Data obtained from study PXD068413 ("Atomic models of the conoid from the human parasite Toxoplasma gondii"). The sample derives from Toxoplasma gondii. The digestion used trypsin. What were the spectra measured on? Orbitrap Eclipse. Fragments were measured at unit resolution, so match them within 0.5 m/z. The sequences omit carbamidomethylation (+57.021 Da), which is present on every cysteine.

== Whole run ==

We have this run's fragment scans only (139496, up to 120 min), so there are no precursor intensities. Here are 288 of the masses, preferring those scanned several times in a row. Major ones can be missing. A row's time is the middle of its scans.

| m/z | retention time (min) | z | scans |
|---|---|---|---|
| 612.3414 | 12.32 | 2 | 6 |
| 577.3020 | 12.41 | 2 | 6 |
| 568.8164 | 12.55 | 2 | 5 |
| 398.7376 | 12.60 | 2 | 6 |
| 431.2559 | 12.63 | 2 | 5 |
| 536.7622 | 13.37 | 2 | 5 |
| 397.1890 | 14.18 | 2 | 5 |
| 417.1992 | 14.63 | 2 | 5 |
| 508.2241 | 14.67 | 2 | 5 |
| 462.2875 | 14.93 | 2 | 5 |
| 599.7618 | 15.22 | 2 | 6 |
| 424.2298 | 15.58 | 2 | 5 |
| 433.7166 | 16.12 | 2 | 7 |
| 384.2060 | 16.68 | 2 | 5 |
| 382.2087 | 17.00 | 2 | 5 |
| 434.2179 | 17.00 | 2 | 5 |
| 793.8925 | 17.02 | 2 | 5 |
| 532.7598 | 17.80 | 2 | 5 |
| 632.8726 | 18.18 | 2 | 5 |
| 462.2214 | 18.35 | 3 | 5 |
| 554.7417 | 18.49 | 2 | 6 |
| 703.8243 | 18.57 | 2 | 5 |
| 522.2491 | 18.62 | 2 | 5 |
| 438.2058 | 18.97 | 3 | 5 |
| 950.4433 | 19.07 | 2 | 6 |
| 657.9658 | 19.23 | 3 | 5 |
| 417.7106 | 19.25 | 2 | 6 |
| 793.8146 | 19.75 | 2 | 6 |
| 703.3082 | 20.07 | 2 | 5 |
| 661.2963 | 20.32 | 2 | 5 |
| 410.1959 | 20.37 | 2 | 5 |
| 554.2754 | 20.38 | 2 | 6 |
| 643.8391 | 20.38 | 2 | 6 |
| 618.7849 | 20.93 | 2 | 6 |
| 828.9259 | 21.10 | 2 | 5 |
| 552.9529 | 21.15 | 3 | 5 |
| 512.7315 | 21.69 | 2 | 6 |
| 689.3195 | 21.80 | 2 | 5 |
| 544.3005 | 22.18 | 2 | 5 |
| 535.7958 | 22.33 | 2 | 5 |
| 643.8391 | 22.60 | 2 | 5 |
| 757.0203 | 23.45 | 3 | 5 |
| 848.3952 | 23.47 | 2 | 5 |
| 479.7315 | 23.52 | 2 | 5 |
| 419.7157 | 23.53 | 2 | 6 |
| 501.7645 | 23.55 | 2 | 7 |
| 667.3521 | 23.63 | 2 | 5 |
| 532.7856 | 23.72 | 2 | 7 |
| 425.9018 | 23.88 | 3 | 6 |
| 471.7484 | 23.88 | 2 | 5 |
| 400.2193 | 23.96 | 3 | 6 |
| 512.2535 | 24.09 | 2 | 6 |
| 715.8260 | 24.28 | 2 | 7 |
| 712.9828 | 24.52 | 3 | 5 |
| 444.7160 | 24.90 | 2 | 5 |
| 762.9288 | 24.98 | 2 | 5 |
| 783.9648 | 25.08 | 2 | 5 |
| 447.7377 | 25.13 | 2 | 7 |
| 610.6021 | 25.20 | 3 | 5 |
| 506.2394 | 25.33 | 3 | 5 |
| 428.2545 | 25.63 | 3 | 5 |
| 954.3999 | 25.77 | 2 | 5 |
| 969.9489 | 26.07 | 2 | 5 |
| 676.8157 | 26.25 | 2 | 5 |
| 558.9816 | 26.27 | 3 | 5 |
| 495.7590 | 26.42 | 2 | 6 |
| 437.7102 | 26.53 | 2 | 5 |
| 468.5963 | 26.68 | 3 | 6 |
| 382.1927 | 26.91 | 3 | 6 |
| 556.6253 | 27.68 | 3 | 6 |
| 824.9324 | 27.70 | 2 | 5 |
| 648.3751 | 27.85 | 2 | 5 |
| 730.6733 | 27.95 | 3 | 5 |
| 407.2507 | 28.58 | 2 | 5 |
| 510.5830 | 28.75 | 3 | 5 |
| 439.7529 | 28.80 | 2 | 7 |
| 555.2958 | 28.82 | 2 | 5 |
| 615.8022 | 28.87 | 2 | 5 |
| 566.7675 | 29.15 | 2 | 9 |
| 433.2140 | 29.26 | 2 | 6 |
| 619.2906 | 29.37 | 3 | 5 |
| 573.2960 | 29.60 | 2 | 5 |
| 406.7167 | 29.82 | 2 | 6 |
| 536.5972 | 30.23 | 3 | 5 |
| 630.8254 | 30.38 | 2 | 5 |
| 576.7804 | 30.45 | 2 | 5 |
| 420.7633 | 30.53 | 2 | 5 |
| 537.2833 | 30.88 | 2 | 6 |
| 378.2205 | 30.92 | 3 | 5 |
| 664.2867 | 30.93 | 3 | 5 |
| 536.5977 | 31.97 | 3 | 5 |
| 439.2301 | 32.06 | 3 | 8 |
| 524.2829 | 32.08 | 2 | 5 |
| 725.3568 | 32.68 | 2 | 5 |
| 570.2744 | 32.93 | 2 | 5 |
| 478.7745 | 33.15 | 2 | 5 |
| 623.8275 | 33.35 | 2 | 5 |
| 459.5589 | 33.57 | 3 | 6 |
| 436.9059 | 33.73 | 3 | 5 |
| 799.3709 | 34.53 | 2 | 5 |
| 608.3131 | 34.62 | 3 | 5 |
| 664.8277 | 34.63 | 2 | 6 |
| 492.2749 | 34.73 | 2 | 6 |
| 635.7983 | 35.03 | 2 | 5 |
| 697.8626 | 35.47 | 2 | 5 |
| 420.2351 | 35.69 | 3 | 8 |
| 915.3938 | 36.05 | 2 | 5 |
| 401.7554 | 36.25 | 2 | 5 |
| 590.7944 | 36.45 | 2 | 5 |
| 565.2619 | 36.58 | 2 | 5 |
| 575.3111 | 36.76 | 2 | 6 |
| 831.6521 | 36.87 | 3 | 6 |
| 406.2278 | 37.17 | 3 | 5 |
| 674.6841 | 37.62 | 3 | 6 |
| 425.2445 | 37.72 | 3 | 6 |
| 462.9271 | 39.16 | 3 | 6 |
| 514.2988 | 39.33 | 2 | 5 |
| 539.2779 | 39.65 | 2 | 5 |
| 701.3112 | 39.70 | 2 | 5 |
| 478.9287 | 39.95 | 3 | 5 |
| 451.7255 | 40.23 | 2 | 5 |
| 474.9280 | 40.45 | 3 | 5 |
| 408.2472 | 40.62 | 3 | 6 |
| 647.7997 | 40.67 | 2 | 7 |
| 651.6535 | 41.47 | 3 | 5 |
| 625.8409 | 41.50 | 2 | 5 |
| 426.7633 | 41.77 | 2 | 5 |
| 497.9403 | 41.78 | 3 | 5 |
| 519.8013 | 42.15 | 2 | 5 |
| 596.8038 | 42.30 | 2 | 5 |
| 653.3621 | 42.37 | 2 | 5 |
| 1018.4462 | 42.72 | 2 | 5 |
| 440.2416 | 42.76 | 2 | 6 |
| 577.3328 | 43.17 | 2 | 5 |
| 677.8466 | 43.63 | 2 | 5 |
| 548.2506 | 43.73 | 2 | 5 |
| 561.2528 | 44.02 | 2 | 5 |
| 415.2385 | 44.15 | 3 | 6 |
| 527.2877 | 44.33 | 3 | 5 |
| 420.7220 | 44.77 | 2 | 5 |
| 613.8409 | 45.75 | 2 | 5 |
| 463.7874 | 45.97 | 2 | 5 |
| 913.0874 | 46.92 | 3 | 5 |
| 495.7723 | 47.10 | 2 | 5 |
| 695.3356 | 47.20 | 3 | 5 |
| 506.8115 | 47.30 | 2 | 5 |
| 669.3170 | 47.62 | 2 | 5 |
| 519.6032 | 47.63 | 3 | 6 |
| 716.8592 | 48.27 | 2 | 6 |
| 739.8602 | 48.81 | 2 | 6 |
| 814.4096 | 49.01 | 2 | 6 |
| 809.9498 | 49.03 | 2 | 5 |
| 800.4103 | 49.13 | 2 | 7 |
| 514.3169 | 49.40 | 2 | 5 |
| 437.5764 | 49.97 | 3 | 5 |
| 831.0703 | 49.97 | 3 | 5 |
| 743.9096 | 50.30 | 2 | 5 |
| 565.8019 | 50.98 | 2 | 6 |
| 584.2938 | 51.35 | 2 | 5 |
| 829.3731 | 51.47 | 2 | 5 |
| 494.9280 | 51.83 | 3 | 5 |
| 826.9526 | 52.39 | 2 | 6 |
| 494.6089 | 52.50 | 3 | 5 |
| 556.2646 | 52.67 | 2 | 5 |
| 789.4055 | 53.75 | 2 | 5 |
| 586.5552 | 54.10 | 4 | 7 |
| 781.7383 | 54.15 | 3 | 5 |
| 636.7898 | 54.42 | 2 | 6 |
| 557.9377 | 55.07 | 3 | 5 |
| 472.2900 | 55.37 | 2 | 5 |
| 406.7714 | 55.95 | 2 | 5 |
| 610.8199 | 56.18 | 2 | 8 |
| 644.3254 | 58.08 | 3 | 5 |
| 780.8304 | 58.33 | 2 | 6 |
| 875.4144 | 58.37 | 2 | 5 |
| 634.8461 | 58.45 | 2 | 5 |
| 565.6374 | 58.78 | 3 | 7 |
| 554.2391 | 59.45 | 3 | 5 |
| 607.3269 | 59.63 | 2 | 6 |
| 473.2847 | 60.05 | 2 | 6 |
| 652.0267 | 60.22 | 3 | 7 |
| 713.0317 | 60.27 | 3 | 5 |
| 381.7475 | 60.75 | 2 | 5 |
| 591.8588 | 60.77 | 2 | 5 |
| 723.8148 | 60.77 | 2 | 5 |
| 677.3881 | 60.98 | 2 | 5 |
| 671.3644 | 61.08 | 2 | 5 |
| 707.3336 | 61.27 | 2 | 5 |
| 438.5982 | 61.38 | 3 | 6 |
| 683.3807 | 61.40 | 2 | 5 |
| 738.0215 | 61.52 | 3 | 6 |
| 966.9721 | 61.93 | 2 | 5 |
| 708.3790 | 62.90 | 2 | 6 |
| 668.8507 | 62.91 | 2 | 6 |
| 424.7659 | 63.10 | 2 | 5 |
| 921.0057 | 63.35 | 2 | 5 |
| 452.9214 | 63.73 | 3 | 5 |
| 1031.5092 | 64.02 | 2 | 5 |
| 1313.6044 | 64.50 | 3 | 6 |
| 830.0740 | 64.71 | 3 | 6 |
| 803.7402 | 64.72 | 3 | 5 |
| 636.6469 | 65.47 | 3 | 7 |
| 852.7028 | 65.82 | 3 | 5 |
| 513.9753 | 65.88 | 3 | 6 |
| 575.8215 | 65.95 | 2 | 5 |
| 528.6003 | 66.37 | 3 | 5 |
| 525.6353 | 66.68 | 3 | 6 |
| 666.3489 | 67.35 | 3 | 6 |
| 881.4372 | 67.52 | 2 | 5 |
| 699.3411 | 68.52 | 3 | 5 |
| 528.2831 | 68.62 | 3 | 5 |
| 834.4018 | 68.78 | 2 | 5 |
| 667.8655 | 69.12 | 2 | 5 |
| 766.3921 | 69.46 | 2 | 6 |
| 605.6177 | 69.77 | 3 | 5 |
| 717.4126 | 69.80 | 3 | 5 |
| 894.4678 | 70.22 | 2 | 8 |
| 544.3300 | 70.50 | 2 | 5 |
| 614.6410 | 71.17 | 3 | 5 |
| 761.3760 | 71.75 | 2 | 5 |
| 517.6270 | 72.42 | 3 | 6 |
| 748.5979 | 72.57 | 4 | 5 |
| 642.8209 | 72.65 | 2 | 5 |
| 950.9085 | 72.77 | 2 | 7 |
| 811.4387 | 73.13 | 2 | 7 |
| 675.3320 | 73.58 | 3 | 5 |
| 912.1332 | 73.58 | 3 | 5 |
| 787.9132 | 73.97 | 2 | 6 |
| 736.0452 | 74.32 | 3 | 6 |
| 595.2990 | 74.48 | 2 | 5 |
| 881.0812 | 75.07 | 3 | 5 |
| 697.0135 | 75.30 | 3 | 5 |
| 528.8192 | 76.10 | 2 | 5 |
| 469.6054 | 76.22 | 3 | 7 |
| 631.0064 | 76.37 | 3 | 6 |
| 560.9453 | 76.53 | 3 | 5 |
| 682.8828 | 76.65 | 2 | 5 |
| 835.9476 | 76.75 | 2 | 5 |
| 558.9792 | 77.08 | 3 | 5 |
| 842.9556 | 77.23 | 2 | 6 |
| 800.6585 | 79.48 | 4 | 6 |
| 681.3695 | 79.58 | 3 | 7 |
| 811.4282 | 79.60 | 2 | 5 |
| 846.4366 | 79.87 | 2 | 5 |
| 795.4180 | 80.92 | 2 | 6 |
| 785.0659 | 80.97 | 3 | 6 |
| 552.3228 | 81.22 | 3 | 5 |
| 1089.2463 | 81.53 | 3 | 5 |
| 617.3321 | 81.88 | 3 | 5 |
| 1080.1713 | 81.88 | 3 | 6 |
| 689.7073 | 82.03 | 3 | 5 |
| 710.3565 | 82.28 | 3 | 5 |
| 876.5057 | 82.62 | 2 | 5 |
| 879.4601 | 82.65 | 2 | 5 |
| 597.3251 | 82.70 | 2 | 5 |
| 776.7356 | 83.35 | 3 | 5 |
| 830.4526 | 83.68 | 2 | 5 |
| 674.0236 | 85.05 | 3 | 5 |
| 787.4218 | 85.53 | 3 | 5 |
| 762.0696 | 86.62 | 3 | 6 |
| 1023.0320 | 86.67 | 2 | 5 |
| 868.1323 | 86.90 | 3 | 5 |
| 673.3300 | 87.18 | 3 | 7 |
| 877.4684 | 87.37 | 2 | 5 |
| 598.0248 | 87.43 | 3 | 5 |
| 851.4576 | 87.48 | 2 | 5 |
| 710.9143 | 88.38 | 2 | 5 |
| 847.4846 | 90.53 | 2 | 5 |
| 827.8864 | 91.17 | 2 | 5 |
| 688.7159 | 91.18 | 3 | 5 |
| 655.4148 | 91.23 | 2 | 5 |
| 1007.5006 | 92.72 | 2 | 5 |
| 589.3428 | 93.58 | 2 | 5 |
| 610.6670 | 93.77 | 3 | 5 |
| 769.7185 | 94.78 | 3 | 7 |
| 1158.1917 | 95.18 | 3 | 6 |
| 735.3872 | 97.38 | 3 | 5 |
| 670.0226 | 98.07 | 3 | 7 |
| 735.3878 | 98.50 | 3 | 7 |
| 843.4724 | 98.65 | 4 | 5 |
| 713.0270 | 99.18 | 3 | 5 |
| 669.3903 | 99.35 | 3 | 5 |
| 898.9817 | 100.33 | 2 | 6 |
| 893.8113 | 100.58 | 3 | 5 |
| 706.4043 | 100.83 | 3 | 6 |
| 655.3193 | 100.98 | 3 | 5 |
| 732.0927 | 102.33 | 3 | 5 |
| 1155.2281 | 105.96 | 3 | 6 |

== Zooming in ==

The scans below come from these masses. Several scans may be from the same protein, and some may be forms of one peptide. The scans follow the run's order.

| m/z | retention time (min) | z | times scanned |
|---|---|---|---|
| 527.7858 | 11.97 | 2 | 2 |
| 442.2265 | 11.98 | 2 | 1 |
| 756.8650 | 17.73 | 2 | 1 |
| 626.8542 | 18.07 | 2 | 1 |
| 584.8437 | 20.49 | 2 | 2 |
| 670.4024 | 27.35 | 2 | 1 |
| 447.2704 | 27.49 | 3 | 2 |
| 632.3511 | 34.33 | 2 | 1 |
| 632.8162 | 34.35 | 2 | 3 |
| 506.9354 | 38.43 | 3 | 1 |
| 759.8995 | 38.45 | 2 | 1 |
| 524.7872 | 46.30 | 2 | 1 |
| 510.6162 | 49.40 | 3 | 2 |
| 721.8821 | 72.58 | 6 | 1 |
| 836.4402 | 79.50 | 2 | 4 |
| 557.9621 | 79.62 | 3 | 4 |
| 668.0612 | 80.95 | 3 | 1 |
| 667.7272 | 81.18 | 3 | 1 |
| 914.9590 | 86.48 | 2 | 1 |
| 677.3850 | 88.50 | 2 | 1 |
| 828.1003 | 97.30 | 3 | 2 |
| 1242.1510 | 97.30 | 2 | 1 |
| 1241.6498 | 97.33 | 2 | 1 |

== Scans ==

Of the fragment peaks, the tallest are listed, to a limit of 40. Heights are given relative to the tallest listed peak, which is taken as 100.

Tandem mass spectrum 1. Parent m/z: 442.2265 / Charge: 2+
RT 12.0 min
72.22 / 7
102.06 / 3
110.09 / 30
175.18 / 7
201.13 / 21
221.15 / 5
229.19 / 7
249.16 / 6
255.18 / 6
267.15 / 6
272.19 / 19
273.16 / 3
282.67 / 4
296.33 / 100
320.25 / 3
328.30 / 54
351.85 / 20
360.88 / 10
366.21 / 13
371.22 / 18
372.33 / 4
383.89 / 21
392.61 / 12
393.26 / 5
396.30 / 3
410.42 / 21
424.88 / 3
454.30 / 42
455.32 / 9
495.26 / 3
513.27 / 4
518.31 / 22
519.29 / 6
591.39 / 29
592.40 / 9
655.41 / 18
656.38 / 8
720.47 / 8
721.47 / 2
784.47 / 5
Fragment matches: Imm-H at 110.09, y1 at 175.18, a2 at 201.13, b2 at 229.19, y2-NH3 at 255.18, y2 at 272.19, y5^2+ at 328.30, b3 at 366.21, y3 at 371.22, y3 iso1 at 372.33, y6-H2O^2+ at 383.89, y6^2+ at 392.61, b4-H2O at 495.26, b4 at 513.27, y4 at 518.31, y4 iso1 at 519.29, y5 at 655.41, y5 iso1 at 656.38, y6 at 784.47
Best hit: VEHM(ox)VPR
Certainty: secure, 99%

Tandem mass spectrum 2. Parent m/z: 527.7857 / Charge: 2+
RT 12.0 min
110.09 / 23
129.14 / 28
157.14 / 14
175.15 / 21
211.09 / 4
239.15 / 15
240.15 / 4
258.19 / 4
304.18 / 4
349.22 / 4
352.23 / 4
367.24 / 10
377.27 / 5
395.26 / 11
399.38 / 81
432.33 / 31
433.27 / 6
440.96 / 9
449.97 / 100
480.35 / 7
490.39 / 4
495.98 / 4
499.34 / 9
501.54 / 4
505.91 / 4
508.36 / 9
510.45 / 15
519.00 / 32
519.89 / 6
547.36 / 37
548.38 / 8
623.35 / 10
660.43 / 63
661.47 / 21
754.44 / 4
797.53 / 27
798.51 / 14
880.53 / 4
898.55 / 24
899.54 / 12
Fragment matches: Imm-H at 110.09, a2 at 129.14, b2 at 157.14, y1 at 175.15, b3 at 258.19, y2 at 304.18, a4 or b7-H2O^2+ at 367.24, b4-H2O at 377.27, b4 at 395.26, y6^2+ at 399.38, y3 at 432.33, y3 iso1 at 433.27, b8^2+ or y7-H2O^2+ at 440.96, y7^2+ at 449.97, a5 at 480.35, y8^2+ at 499.34, b5 at 508.36, parent-H2O^2+ at 519.00, y4 at 547.36, y4 iso1 at 548.38, b6 at 623.35, y5 at 660.43, y5 iso1 at 661.47, y6 at 797.53, y6 iso1 at 798.51, y7 at 898.55, y7 iso1 at 899.54
Best hit: GVTHLDKER
Certainty: secure, 99%

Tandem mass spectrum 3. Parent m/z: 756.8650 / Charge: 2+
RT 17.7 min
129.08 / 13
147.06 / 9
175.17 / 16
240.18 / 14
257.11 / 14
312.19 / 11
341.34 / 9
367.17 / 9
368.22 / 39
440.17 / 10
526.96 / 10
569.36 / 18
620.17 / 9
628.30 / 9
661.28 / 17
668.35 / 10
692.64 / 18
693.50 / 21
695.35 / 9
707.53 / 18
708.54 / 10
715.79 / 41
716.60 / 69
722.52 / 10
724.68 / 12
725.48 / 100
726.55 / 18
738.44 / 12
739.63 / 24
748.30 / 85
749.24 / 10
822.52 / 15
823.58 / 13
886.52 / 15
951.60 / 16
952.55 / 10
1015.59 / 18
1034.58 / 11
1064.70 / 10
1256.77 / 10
Fragment matches: y1 at 175.17, b2-NH3 at 240.18, b2 at 257.11, y2 at 312.19, b3-H2O at 367.17, b3-NH3 at 368.22, y3 at 440.17, y4 at 569.36, y5 at 668.35, parent-H2O^2+ at 748.30, y7 at 886.52, y8 at 1015.59, y10 at 1256.77
Best hit: QQQLEAM(ox)VEQHR
Certainty: secure, 99%

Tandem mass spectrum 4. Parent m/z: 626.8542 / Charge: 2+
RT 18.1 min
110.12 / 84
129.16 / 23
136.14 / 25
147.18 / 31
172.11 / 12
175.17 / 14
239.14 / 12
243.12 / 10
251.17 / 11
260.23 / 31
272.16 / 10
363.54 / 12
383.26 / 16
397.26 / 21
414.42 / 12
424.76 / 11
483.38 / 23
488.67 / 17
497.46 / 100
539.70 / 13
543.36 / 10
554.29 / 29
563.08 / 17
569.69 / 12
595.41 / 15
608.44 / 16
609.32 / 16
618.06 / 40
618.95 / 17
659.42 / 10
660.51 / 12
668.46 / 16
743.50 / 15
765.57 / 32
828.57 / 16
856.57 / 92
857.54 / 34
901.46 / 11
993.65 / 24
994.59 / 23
Fragment matches: Imm-H at 110.12, a1 or y1-H2O at 129.16, y1 at 147.18, y2 at 260.23, b3-NH3 or y3 at 397.26, b3 at 414.42, b8^2+ at 497.46, b4 at 543.36, parent-H2O^2+ at 618.06, b6 at 743.50, a7 at 828.57, b7 at 856.57, b7 iso1 at 857.54, b8 at 993.65
Best hit: RQEEVTLHLK
Certainty: secure, 99%

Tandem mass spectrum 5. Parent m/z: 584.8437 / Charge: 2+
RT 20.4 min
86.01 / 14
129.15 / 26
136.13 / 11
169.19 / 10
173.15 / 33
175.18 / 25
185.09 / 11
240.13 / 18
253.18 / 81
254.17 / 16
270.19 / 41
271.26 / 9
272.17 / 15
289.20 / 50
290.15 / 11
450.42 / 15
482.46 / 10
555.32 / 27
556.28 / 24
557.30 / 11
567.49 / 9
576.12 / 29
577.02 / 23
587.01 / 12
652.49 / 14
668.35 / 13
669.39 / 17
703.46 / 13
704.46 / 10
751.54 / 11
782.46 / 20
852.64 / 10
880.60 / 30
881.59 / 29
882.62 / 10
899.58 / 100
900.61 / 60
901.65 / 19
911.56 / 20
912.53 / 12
Fragment matches: y1 at 175.18, b2-NH3 at 253.18, b2 at 270.19, y2-NH3 at 272.17, y2 at 289.20, y8^2+ at 450.42, parent-H2O^2+ at 576.12, b6 at 652.49, y6 at 703.46, b7 at 751.54, a8 at 852.64, b8 at 880.60, y8 at 899.58, y8 iso1 at 900.61
Best hit: LRPVSVVENR
Certainty: secure, 99%

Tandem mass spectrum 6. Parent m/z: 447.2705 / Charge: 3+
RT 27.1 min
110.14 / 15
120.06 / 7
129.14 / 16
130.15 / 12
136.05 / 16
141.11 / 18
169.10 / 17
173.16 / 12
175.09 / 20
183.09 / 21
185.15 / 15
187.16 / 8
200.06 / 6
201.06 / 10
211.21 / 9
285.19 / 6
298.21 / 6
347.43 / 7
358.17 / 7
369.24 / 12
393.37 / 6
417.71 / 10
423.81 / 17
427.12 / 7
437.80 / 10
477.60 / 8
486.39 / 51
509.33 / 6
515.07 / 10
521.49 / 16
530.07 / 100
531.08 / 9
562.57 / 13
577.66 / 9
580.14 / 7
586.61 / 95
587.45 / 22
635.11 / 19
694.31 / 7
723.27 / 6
Fragment matches: Imm-H at 110.14, a2 at 141.11, b2 at 169.10, y1 at 175.09, y3^2+ or b4^2+ at 185.15, y3 or b4 at 369.24, y11^3+ at 423.81, y7^2+ at 437.80, y8^2+ or b9^2+ at 486.39, y9^2+ at 530.07, y10^2+ at 586.61, y11^2+ at 635.11
Best hit: APLSPVHIRPPR
Certainty: secure, 99%

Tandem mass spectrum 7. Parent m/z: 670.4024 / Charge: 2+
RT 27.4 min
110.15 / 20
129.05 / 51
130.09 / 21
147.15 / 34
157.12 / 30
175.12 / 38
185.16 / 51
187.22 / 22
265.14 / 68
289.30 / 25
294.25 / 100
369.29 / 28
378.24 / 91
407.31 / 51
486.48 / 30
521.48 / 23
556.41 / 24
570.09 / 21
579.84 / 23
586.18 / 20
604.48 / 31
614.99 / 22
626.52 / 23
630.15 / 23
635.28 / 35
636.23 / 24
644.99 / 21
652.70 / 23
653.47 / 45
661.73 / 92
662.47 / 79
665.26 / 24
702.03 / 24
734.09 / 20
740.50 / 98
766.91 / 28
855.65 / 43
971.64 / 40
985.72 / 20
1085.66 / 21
Fragment matches: Imm-H at 110.15, y1-H2O at 157.12, y1 at 175.12, y3 or b4 at 369.29, y8^2+ or b9^2+ at 486.48, y11^2+ at 635.28, parent-H2O^2+ at 661.73, y8 at 971.64
Best hit: APLSPVHIRPPR
Certainty: secure, 99%

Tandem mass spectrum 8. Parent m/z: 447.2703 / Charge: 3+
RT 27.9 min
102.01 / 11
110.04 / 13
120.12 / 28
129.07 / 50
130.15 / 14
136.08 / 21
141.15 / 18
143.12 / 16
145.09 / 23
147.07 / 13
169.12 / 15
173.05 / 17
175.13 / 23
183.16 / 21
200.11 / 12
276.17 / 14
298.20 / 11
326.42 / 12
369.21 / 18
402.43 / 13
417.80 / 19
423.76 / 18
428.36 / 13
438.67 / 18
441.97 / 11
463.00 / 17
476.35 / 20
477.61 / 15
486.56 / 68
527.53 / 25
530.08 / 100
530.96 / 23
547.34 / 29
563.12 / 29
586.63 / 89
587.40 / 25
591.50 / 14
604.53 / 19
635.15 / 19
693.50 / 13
Same precursor as scan 6. Recurring here: scan 6's b2, y1, y9^2+, y10^2+ and y11^2+.
Fragment matches: Imm-H at 110.04, a2 at 141.15, b2 at 169.12, y1 at 175.13, y3 or b4 at 369.21, y8^2+ or b9^2+ at 486.56, y9^2+ at 530.08, y10^2+ at 586.63, y11^2+ at 635.15
Best hit: APLSPVHIRPPR
Certainty: secure, 99%

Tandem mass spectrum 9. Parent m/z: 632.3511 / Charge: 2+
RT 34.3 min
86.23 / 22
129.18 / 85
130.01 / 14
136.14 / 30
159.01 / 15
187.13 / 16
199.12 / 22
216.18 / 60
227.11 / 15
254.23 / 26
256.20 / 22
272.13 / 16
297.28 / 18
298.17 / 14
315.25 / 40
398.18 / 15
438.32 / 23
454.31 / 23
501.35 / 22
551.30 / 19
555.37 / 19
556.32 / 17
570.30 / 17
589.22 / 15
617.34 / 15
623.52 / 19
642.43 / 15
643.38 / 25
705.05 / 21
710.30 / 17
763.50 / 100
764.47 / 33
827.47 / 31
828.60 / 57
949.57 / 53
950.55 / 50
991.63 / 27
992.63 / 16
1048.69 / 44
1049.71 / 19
Fragment matches: Imm-L/I at 86.23, y1-H2O at 129.18, Imm-Y at 136.14, b2-NH3 at 199.12, b2 at 216.18, b3-H2O at 297.28, b3 at 315.25, y3 at 438.32, b5 at 501.35, y4 at 551.30, y10^2+ at 589.22, parent-H2O^2+ at 623.52, y6 at 763.50, y6 iso1 at 764.47, y8 at 949.57, y9 at 1048.69, y9 iso1 at 1049.71
Best hit: SKVSVPDIQYK
Certainty: secure, 99%

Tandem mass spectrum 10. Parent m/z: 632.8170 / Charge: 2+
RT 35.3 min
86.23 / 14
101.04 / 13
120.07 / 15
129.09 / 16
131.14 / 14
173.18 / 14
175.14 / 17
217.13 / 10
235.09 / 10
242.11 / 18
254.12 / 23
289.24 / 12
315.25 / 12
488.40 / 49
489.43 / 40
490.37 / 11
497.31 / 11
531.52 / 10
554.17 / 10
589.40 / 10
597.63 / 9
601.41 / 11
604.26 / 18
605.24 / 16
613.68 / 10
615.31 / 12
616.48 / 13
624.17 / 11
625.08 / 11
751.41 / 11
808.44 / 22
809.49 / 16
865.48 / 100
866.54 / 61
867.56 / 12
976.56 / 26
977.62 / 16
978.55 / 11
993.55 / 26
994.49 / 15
Fragment matches: Imm-L/I at 86.23, Imm-F at 120.07, a2 at 131.14, y1 at 175.14, b3-H2O at 254.12, y9-H2O^2+ at 488.40, b6-NH3 or y9^2+ at 497.31, y11^2+ at 597.63, y5 at 604.26, y6 at 751.41, y7 at 808.44, y8 at 865.48, y8 iso1 at 866.54, y9 at 993.55, y9 iso1 at 994.49
Best hit: ASLQGGFDSVQR
Certainty: secure, 99%

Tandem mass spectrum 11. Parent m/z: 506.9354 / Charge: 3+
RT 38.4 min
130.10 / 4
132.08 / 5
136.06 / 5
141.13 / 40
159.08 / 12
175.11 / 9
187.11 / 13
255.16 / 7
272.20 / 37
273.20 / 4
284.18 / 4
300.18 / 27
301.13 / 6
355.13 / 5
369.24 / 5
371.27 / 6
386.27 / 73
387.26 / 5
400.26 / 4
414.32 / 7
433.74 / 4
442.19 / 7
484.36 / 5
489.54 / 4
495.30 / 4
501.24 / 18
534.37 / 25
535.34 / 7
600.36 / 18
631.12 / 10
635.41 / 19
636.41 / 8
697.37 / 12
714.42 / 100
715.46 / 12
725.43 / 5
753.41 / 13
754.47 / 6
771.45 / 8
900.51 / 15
Fragment matches: Imm-Y at 136.06, y1 at 175.11, y2-NH3 at 255.16, y2 at 272.20, y3 at 371.27, b6^2+ at 386.27, b7-H2O^2+ at 433.74, b8-H2O^2+ at 484.36, parent-H2O^3+ at 501.24, y4 at 534.37, y4 iso1 at 535.34, y10^2+ at 631.12, y5 at 635.41, y5 iso1 at 636.41, b6-H2O at 753.41, b6-H2O iso1 at 754.47, b6 at 771.45
Best hit: EEIRENITYVPR
Certainty: secure, 99%

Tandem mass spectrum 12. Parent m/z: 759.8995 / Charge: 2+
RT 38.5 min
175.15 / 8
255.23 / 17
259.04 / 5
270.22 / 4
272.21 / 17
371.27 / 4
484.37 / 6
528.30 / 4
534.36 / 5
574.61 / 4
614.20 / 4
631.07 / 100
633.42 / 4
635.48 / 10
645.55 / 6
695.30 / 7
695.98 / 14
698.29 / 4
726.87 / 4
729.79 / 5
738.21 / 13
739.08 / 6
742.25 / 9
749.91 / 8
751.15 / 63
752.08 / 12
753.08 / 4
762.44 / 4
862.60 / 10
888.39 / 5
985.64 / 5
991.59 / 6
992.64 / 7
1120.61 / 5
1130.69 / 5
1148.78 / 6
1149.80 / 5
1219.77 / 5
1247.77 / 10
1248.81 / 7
Same neutral mass as scan 11, at another charge and at about the same time. The peaks in common include scan 11's y1, y2, y3, y4, y5 and y10^2+.
Fragment matches: y1 at 175.15, y2-NH3 at 255.23, b2 at 259.04, y2 at 272.21, y3 at 371.27, b4 at 528.30, y4 at 534.36, y9^2+ at 574.61, y10^2+ at 631.07, y5 at 635.48, parent-H2O^2+ at 751.15, y7 at 862.60, b8 at 985.64, y8 at 991.59, a9 at 1120.61, b9 at 1148.78, b9 iso1 at 1149.80, a10 at 1219.77, b10 at 1247.77, b10 iso1 at 1248.81
Best hit: EEIRENITYVPR
Certainty: secure, 99%

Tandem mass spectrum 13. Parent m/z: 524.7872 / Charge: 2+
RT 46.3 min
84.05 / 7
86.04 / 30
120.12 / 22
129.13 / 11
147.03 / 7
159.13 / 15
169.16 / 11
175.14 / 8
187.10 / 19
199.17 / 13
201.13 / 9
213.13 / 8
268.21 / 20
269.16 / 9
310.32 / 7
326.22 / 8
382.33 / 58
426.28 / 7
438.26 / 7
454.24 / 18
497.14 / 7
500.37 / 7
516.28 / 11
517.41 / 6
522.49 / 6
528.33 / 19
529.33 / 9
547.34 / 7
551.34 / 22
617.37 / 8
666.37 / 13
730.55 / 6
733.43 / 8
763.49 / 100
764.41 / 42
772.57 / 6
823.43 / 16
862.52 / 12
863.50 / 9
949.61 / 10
Against scan 9, this peptide measures about 215.13 Da lighter. Recurring here: scan 9's y3, y4, y6 and y8.
Fragment matches: Imm-L/I at 86.04, y1-H2O at 129.13, y1 at 147.03, a2 at 159.13, b2-H2O at 169.16, b2 at 187.10, b3-H2O at 268.21, y2 at 310.32, y6^2+ at 382.33, y3 at 438.26, y4 at 551.34, y5 at 666.37, y6 at 763.49, y6 iso1 at 764.41, y7 at 862.52, y8 at 949.61
Best hit: VSVPDIQYK
Certainty: secure, 99%

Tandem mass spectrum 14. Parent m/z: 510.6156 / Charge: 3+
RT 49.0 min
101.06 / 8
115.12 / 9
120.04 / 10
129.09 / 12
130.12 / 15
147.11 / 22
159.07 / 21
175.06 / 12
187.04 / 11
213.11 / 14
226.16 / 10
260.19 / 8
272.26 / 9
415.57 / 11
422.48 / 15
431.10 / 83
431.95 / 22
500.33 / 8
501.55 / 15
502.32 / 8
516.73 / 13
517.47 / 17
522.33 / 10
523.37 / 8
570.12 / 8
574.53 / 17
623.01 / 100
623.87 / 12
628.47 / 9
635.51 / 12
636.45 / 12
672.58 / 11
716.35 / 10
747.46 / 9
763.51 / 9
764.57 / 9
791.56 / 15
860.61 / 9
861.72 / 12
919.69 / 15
Against scan 13, the neutral mass is about 481.27 Da heavier. Shared peaks include scan 13's b2. Moved by the same mass, divided by the ion's charge: that scan's y1 to 628.47 (y5 here), y2 to 791.56 (y6 here), y3 to 919.69 (y7 here), y6^2+ to 623.01 (y10^2+ here).
Fragment matches: a2 at 159.07, y1 at 175.06, b2 at 187.04, y2 at 272.26, y4 at 500.33, y8^2+ at 516.73, y9^2+ at 574.53, y10^2+ at 623.01, y5 at 628.47, y11^2+ at 672.58, y12^2+ at 716.35, y6 at 791.56, y7 at 919.69
Best hit: VSVPDIQYKEVPR
Certainty: secure, 99%

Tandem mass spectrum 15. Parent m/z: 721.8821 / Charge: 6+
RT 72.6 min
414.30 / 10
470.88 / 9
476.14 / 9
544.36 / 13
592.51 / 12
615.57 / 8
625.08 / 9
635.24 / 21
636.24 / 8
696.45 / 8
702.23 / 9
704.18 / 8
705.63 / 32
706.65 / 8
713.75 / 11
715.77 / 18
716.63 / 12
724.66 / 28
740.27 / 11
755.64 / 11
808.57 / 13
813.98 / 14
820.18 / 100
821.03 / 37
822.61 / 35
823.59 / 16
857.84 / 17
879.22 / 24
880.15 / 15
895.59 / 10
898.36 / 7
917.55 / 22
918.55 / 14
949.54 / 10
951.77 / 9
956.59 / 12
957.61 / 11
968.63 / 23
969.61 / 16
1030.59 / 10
Fragment matches: b4 at 544.36, y6 at 696.45, y12^2+ at 705.63, b6 at 740.27, y22^3+ at 820.18, b15^2+ at 822.61, y23^3+ at 857.84, b16^2+ at 879.22, y8 at 956.59
Best hit: DHQYPVPVSHSVTPVLLPGDHTQVVDVPVEKPYVVVHDK
Certainty: probable, 90%

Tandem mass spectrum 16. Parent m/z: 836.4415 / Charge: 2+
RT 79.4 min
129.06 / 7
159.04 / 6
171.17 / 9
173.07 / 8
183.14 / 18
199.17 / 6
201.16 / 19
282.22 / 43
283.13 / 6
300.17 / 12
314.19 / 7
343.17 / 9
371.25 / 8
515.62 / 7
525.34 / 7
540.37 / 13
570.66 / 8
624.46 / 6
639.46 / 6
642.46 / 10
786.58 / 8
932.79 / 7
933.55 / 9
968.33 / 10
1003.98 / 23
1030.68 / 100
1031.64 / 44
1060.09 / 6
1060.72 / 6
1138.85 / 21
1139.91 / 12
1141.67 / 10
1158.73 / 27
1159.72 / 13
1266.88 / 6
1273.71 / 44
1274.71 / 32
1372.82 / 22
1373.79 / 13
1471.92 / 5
Fragment matches: b2-H2O at 183.14, b2 at 201.16, b3-H2O at 282.22, b3 at 300.17, a4 at 371.25, y4 at 540.37, b6-H2O at 624.46, y5 at 639.46, b6 at 642.46, y6 at 786.58, y7 at 933.55, y8 at 1030.68, y8 iso1 at 1031.64, y9-NH3 at 1141.67, y9 at 1158.73, y9 iso1 at 1159.72, y10 at 1273.71, y10 iso1 at 1274.71, y11 at 1372.82, y11 iso1 at 1373.79, y12 at 1471.92
Best hit: VTVVDQPFFVTTYR
Certainty: secure, 99%

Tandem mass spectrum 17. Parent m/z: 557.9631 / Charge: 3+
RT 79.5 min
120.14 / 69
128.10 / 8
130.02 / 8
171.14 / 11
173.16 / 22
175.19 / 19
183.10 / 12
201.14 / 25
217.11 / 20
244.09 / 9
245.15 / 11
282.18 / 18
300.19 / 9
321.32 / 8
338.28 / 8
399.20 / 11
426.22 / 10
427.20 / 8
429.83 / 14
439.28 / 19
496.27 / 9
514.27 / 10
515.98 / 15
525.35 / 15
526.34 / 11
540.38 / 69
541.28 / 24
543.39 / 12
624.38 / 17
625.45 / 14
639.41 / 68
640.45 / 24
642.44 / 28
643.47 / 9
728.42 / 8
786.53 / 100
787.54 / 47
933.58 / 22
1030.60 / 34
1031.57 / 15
Same neutral mass as scan 16, in a different charge state and at about the same time. The peaks in common include scan 16's b2, b3, b6, y4, y5, y6, y7 and y8.
Fragment matches: Imm-F at 120.14, a2 at 173.16, y1 at 175.19, b2-H2O at 183.10, b2 at 201.14, b3-H2O at 282.18, b3 at 300.19, y2-NH3 at 321.32, y2 at 338.28, b4 at 399.20, y3 at 439.28, b5-H2O at 496.27, b5 at 514.27, y8^2+ at 515.98, y4 at 540.38, y4 iso1 at 541.28, b6-H2O at 624.38, y5 at 639.41, y5 iso1 at 640.45, b6 at 642.44, b6 iso1 at 643.47, y6 at 786.53, y6 iso1 at 787.54, y7 at 933.58, y8 at 1030.60, y8 iso1 at 1031.57
Best hit: VTVVDQPFFVTTYR
Certainty: secure, 99%

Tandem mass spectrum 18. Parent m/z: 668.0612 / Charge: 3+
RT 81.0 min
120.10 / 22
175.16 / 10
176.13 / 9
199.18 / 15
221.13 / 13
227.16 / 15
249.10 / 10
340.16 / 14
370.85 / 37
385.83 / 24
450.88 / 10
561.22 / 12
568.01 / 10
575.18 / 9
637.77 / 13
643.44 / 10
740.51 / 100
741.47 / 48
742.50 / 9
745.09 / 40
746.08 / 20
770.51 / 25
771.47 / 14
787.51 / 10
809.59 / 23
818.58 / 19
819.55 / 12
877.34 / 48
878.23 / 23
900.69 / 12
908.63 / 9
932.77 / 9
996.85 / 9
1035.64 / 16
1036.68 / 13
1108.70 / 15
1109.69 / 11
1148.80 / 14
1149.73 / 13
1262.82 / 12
Fragment matches: Imm-F at 120.10, y1 at 175.16, a2 at 221.13, b2 at 249.10, y7^2+ at 370.85, b10^2+ at 575.18, y6 at 643.44, y7 at 740.51, y7 iso1 at 741.47, b7 at 809.59, y16^2+ at 877.34, b9 at 1035.64, b9 iso1 at 1036.68, b10 at 1148.80, b10 iso1 at 1149.73
Best hit: FTPRPPIPELIPGQAVLR via the M+1 peak
Certainty: probable, 90%

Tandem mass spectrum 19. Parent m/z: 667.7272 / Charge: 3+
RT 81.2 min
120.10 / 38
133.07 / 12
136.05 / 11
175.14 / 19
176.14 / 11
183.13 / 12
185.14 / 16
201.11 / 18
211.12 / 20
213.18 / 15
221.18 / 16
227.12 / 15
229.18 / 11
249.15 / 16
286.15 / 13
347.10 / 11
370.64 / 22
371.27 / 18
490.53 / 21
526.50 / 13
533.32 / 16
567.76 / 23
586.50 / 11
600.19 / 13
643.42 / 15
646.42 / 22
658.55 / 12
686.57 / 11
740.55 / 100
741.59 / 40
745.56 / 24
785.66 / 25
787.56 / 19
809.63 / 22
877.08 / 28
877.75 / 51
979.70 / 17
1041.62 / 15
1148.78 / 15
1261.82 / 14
Fragment matches: Imm-F at 120.10, y1 at 175.14, a2 at 221.18, b2 at 249.15, y5 at 586.50, y6 at 643.42, y7 at 740.55, y7 iso1 at 741.59, b7 at 809.63, y16^2+ at 877.08, b10 at 1148.78, b11 at 1261.82
Best hit: FTPRPPIPELIPGQAVLR
Certainty: probable, 90%

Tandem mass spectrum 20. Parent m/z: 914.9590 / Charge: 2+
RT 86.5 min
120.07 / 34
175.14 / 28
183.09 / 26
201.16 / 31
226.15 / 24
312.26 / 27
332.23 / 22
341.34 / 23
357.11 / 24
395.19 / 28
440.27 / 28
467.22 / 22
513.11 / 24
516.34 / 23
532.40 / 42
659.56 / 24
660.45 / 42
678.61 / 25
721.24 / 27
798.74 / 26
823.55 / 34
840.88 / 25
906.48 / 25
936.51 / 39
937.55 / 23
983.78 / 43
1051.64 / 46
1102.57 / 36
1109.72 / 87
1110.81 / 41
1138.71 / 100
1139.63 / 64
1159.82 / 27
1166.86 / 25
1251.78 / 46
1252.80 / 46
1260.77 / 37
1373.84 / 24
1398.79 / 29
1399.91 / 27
Fragment matches: Imm-F at 120.07, y1 at 175.14, a2 at 201.16, b3-H2O at 312.26, y4 at 532.40, y5 at 660.45, y6 at 823.55, y7 at 936.51, y7 iso1 at 937.55, y8 at 1051.64, y9 at 1138.71, y9 iso1 at 1139.63, y10 at 1251.78, y11 at 1398.79, y11 iso1 at 1399.91
Best hit: EVTTFLSDLYQQTQR
Certainty: secure, 99%

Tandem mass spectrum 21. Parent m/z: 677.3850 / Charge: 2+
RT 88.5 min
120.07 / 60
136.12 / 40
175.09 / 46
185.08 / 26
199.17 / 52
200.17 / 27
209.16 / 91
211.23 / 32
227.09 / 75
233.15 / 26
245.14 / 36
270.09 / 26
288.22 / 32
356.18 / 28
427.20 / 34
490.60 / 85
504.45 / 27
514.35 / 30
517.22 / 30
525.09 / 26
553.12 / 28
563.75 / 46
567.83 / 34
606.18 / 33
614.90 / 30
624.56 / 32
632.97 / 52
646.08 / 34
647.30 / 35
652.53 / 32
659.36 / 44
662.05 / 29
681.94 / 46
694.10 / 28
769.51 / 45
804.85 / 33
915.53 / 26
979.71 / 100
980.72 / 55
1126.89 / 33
Fragment matches: nothing assigned
Best hit: none found

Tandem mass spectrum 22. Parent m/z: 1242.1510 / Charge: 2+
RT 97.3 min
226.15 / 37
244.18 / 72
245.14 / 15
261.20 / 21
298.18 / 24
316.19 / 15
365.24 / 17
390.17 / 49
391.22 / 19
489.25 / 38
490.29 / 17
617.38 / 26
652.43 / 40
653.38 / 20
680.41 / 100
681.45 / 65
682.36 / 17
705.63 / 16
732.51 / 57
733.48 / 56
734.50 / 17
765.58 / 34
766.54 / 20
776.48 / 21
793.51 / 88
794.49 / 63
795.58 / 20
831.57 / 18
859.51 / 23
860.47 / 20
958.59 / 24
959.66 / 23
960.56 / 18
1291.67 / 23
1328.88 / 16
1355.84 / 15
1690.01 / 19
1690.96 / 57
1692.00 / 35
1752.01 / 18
Fragment matches: y2-H2O at 226.15, y2 at 244.18, b3-H2O at 298.18, b3 at 316.19, y5-H2O at 617.38, a6 at 652.43, b6 at 680.41, b12^2+ at 705.63, y6 at 732.51, a7 at 765.58, b7-NH3 at 776.48, b7 at 793.51, y7 at 831.57, y14 at 1690.01
Best hit: DTVINHIPQYLDIEVPYEVPK via the M+1 peak
Certainty: probable, 85%

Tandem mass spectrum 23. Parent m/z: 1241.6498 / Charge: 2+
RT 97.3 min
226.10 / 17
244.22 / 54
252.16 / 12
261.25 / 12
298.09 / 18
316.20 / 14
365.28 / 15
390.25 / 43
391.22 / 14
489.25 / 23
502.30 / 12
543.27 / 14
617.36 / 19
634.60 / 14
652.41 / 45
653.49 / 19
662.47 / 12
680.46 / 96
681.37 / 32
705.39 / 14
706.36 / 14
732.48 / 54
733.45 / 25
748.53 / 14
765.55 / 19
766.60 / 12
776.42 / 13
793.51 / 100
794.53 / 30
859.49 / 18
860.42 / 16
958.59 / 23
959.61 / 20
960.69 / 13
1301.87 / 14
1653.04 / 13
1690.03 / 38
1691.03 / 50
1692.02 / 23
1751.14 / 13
Fragment matches: y2 at 244.22, b3-H2O at 298.09, b3 at 316.20, b5 at 543.27, y5-H2O at 617.36, a6 at 652.41, b6-H2O at 662.47, b6 at 680.46, b6 iso1 at 681.37, b12^2+ at 705.39, y6 at 732.48, y6 iso1 at 733.45, a7 at 765.55, b7-NH3 at 776.42, b7 at 793.51, b7 iso1 at 794.53, y11 at 1301.87, y14 at 1690.03, y14 iso1 at 1691.03
Best hit: DTVINHIPQYLDIEVPYEVPK
Certainty: probable, 90%

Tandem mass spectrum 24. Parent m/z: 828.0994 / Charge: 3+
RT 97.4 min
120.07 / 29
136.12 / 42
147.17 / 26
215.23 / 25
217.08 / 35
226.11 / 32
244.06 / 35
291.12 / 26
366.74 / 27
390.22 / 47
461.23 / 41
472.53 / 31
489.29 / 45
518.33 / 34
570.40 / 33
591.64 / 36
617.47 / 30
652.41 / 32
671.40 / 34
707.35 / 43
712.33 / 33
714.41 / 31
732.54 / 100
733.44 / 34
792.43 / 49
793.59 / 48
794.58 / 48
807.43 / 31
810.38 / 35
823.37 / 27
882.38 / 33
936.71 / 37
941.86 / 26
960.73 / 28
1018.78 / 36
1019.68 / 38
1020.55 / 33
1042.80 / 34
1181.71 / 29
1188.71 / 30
Fragment matches: Imm-Y at 136.12, y1 at 147.17, b4^2+ at 215.23, b2 at 217.08, y2 at 244.06, y6^2+ at 366.74, y4 at 472.53, b10^2+ at 591.64, y6 at 732.54, y6 iso1 at 733.44, y8 at 960.73, b9 at 1018.78, b10 at 1181.71, y10 at 1188.71
Best hit: DTVINHIPQYLDIEVPYEVPK
Certainty: secure, 99%

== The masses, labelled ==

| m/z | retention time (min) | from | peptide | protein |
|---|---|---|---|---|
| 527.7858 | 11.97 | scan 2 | GVTHLDKER | ALV5 |
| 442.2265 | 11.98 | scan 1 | VEHM(ox)VPR | ALV5 |
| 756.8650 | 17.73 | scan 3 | QQQLEAM(ox)VEQHR | Uncharacterized protein (S8ET73) |
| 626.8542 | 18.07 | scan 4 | RQEEVTLHLK | Uncharacterized protein (S8ET73) |
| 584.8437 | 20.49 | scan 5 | LRPVSVVENR | ALV5 |
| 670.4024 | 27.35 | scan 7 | APLSPVHIRPPR | ALV5 |
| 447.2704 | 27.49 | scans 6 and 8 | APLSPVHIRPPR | ALV5 |
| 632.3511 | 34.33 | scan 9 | SKVSVPDIQYK | ALV5 |
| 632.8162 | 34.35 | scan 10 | ASLQGGFDSVQR | LEM3/CDC50 family protein (S8ERS6) |
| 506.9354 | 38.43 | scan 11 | EEIRENITYVPR | ALV5 |
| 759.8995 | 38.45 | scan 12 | EEIRENITYVPR | ALV5 |
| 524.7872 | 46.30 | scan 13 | VSVPDIQYK | ALV5 |
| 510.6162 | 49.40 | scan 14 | VSVPDIQYKEVPR | ALV5 |
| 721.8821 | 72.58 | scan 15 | DHQYPVPVSHSVTPVLLPGDHTQVVDVPVEKPYVVVHDK | ALV5 |
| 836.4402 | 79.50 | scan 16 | VTVVDQPFFVTTYR | ALV5 |
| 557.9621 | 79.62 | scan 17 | VTVVDQPFFVTTYR | ALV5 |
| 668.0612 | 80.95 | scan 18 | FTPRPPIPELIPGQAVLR via the M+1 peak | ALV5 |
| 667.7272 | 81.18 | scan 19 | FTPRPPIPELIPGQAVLR | ALV5 |
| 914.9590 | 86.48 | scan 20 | EVTTFLSDLYQQTQR | LEM3/CDC50 family protein (S8ERS6) |
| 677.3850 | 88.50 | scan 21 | unknown | - |
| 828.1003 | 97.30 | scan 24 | DTVINHIPQYLDIEVPYEVPK | ALV5 |
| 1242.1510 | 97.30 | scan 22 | DTVINHIPQYLDIEVPYEVPK via the M+1 peak | ALV5 |
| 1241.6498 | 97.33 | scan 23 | DTVINHIPQYLDIEVPYEVPK | ALV5 |

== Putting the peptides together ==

- Scans 1, 2, 5, 6, 7, 8, 9, 11, 12, 13, 14, 15, 16, 17, 18, 19, 22, 23 and 24: 12 peptides of Alveolin domain containing intermediate filament IMC15 (ALV5, A0A125YIK3). These scans cover residues 325-341, 405-416, 476-490, 502-602 and 638-649 of its 692 residues.
- Scans 3 and 4: 2 peptides of Uncharacterized protein (TGME49_237180, S8ET73). These scans cover residues 110-121 and 205-214 of its 255 residues.
- Scans 10 and 20: 2 peptides of LEM3/CDC50 family protein (TGME49_247380, S8ERS6). These scans cover residues 516-527 and 567-581 of its 1106 residues.